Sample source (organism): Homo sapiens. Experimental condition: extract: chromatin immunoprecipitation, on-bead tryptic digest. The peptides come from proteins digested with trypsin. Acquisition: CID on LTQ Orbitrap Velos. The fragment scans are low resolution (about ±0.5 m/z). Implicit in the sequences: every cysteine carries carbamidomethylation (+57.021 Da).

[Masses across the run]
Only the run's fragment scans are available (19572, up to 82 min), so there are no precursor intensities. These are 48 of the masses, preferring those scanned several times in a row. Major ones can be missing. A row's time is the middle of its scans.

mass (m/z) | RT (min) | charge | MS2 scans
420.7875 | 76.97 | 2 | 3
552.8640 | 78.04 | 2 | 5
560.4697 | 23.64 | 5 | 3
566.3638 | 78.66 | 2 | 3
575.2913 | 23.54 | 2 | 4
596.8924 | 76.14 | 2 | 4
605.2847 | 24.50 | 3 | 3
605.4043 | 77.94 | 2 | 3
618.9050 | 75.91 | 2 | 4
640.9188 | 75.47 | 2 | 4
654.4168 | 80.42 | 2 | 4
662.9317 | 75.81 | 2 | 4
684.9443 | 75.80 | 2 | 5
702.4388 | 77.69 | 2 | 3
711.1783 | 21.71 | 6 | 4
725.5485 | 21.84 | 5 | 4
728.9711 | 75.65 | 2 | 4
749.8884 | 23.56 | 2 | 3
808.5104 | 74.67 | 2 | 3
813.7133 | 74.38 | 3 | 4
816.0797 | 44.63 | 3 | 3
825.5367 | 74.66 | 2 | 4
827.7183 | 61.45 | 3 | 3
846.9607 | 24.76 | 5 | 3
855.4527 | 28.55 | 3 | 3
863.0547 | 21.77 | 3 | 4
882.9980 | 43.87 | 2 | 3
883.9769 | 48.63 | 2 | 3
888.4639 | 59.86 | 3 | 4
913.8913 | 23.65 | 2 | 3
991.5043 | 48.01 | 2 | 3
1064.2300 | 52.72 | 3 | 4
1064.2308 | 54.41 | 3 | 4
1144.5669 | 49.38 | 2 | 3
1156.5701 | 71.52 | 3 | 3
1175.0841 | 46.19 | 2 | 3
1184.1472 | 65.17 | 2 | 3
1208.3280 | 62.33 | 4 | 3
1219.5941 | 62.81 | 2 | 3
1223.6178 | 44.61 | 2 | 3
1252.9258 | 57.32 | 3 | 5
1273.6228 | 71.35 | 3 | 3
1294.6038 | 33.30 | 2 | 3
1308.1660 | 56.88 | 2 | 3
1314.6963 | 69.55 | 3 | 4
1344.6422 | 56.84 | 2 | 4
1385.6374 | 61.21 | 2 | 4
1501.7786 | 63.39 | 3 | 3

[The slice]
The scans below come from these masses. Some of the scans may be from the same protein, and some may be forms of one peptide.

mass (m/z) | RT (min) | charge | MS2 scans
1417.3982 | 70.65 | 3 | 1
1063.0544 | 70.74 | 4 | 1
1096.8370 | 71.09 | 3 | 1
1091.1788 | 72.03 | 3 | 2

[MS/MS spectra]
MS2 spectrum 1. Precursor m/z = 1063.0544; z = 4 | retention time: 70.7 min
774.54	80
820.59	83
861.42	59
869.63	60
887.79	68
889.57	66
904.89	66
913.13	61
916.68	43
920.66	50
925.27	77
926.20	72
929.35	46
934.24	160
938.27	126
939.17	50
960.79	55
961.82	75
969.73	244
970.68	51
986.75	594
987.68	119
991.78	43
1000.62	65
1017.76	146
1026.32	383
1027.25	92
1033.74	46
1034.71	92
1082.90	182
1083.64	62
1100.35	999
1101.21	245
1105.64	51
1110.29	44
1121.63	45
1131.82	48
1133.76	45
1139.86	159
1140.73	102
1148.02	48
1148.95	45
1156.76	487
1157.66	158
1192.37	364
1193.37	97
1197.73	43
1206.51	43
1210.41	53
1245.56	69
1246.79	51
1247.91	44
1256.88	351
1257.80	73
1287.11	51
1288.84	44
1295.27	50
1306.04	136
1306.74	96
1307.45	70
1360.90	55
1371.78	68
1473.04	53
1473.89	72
Top candidate: LNLIHSEISNLAGFEVEAIINPTNADIDLKDDLGNTLEK
Posterior probability: 90%
Lower-ranked matches: none found
Matched peaks:
y_7: 774.54
y_8: 889.57
b_8: 920.66
b_17^2: 934.24
y_17^2: 938.27
b_18^2: 969.73
y_18^2: 986.75
b_19^2: 1026.32
y_19-18^2: 1034.71
b_20^2 or b_30^3: 1082.90
y_20^2: 1100.35
b_10: 1121.63
b_21^2: 1139.86
y_21^2: 1156.76
y_22^2: 1192.37
y_11: 1245.56
y_23^2: 1256.88
y_24^2: 1306.04
y_13: 1473.89

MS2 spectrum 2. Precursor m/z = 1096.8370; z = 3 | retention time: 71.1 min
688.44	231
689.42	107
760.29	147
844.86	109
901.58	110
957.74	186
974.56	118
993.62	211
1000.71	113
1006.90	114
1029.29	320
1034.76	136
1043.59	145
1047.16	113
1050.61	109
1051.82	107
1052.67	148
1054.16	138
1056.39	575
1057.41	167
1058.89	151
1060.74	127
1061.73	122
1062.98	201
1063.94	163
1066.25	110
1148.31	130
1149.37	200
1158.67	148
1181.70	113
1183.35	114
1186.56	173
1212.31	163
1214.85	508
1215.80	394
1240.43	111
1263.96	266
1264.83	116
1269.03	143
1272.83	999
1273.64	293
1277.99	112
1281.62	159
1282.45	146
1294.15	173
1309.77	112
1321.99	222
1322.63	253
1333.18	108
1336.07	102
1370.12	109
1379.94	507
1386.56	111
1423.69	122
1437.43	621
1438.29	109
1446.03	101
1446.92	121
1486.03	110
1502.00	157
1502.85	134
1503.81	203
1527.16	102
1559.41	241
Top candidate: VADEDDVDN(+0.98)EEAALLHEEATM(+15.99)TIEELLTR
Posterior probability: 65%
Lower-ranked matches: none found
Matched peaks:
y_6: 760.29
y_14^2: 844.86
y_15^2: 901.58
y_8: 974.56
y_17^2: 993.62
y_18^2: 1029.29
y_22^2: 1272.83
y_23^2: 1322.63
y_24^2: 1379.94
y_25^2: 1437.43

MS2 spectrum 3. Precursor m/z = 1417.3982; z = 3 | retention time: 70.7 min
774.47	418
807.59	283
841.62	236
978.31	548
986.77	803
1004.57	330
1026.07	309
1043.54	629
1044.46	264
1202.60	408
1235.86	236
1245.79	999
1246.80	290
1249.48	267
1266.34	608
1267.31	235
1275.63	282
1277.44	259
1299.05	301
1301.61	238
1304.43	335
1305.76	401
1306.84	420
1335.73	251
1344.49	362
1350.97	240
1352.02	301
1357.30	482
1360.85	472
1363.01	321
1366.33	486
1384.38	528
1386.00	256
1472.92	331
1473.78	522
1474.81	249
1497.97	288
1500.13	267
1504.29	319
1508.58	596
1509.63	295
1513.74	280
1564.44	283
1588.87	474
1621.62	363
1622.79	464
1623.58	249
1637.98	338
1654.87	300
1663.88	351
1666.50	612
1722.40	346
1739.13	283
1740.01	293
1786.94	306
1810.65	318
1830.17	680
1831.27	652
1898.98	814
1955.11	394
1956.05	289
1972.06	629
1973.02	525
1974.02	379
Top candidate: LNLIHSEISNLAGFEVEAIIN(+0.98)PTNADIDLKDDLGNTLEK
Posterior probability: 40%
Lower-ranked matches: LNLIHSEISNLAGFEVEAIINPTN(+0.98)ADIDLKDDLGNTLEK 25%; LNLIHSEISN(+0.98)LAGFEVEAIINPTNADIDLKDDLGNTLEK 20%
The doubt is over which residue is modified.
Matched peaks, taking the likeliest candidate:
y_7: 774.47
b_7: 807.59
y_18^2: 986.77
y_9: 1004.57
b_19^2: 1026.07
y_11: 1245.79
y_11 iso1: 1246.80
y_36^3: 1304.43
b_12: 1305.76
y_24^2: 1306.84
y_12: 1360.85
y_14: 1588.87
y_30^2: 1622.79
y_32^2: 1722.40
b_32^2: 1739.13
y_33^2: 1786.94
y_35^2: 1898.98
y_18: 1972.06
y_18 iso1: 1973.02

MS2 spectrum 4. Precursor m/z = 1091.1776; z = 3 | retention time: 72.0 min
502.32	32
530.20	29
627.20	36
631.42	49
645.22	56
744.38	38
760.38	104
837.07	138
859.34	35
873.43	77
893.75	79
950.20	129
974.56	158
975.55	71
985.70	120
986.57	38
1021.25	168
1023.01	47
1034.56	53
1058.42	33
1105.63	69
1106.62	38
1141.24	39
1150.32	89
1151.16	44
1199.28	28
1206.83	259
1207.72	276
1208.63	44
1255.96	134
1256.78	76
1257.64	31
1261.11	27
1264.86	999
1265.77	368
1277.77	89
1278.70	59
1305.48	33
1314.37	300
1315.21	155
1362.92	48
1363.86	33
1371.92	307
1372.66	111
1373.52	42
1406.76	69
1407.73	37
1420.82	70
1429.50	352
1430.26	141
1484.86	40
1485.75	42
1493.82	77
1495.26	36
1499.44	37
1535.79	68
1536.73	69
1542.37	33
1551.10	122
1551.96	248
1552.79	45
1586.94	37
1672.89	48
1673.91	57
Top candidate: VADEDDVDNEEAALLHEEATMTIEELLTR
Posterior probability: 99%
Lower-ranked matches: none found
Matched peaks:
y_4: 502.32
b_5: 530.20
b_6-18: 627.20
y_5: 631.42
b_6: 645.22
b_7: 744.38
y_6: 760.38
y_14^2: 837.07
b_8: 859.34
y_7: 873.43
y_15^2: 893.75
y_16^2: 950.20
y_8: 974.56
y_8 iso1: 975.55
y_17^2: 985.70
y_18^2: 1021.25
y_9: 1105.63
y_9 iso1: 1106.62
y_20^2: 1150.32
y_10: 1206.83
y_22^2: 1264.86
y_11: 1277.77
y_11 iso1: 1278.70
y_23^2: 1314.37
y_24^2: 1371.92
y_12: 1406.76
y_12 iso1: 1407.73
y_25^2: 1429.50
y_26^2: 1493.82
y_13: 1535.79
y_13 iso1: 1536.73
y_27^2: 1551.10
y_28^2: 1586.94
y_14: 1672.89
y_14 iso1: 1673.91

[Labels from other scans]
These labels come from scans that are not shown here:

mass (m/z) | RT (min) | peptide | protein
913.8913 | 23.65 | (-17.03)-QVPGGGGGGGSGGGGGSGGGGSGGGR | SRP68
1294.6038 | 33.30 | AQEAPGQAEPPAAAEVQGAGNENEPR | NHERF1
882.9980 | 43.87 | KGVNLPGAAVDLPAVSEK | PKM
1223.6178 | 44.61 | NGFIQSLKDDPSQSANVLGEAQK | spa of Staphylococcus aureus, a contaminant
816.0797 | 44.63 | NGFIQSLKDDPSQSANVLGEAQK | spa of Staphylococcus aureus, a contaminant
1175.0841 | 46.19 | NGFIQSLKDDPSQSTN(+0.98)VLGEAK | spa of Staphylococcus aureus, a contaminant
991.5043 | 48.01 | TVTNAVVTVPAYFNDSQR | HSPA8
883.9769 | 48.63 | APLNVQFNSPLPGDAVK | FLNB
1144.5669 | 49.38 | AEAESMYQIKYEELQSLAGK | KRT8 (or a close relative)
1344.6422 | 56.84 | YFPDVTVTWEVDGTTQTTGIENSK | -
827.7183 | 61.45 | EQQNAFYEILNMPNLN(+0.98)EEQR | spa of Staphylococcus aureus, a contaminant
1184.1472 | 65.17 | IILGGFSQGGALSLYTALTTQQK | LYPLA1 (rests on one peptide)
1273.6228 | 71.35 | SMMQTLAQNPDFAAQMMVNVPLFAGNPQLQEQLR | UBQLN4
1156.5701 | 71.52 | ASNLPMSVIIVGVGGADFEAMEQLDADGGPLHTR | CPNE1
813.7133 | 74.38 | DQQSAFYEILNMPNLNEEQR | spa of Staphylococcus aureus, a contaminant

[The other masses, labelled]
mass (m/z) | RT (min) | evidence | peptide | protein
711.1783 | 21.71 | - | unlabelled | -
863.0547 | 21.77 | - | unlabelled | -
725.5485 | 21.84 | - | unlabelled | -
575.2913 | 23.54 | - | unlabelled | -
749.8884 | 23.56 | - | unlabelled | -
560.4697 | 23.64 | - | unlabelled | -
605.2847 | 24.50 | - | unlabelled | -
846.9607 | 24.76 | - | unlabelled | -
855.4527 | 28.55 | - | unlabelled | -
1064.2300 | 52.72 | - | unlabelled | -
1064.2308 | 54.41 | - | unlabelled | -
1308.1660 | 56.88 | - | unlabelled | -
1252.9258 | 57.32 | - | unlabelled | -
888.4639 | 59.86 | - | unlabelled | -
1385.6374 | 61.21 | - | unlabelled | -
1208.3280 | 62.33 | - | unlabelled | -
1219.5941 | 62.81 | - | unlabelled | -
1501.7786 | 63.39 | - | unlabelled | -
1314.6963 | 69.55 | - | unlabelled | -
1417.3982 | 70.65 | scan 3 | LNLIHSEISNLAGFEVEAIIN(+0.98)PTNADIDLKDDLGNTLEK (site uncertain) | MACROH2A1
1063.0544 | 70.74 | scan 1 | LNLIHSEISNLAGFEVEAIINPTNADIDLKDDLGNTLEK | MACROH2A1
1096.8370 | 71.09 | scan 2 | VADEDDVDN(+0.98)EEAALLHEEATM(+15.99)TIEELLTR (uncertain) | PPM1G, if the peptide is right
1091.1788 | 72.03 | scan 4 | VADEDDVDNEEAALLHEEATMTIEELLTR | PPM1G
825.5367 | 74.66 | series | likely a PEG-type polymer or detergent, one of a series with steps of C2H4O | -
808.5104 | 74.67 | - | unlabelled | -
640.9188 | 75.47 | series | likely a PEG-type polymer or detergent, one of a series with steps of C2H4O | -
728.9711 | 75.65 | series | likely a PEG-type polymer or detergent, one of a series with steps of C2H4O | -
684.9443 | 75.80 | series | likely a PEG-type polymer or detergent, one of a series with steps of C2H4O | -
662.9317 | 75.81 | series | likely a PEG-type polymer or detergent, one of a series with steps of C2H4O | -
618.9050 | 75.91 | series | likely a PEG-type polymer or detergent, one of a series with steps of C2H4O | -
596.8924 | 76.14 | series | likely a PEG-type polymer or detergent, one of a series with steps of C2H4O | -
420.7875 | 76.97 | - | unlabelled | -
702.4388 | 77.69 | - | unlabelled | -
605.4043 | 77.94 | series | likely a PEG-type polymer or detergent, one of a series with steps of C2H4O | -
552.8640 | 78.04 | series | likely a PEG-type polymer or detergent, one of a series with steps of C2H4O | -
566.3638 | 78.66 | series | likely a PEG-type polymer or detergent, one of a series with steps of C2H4O | -
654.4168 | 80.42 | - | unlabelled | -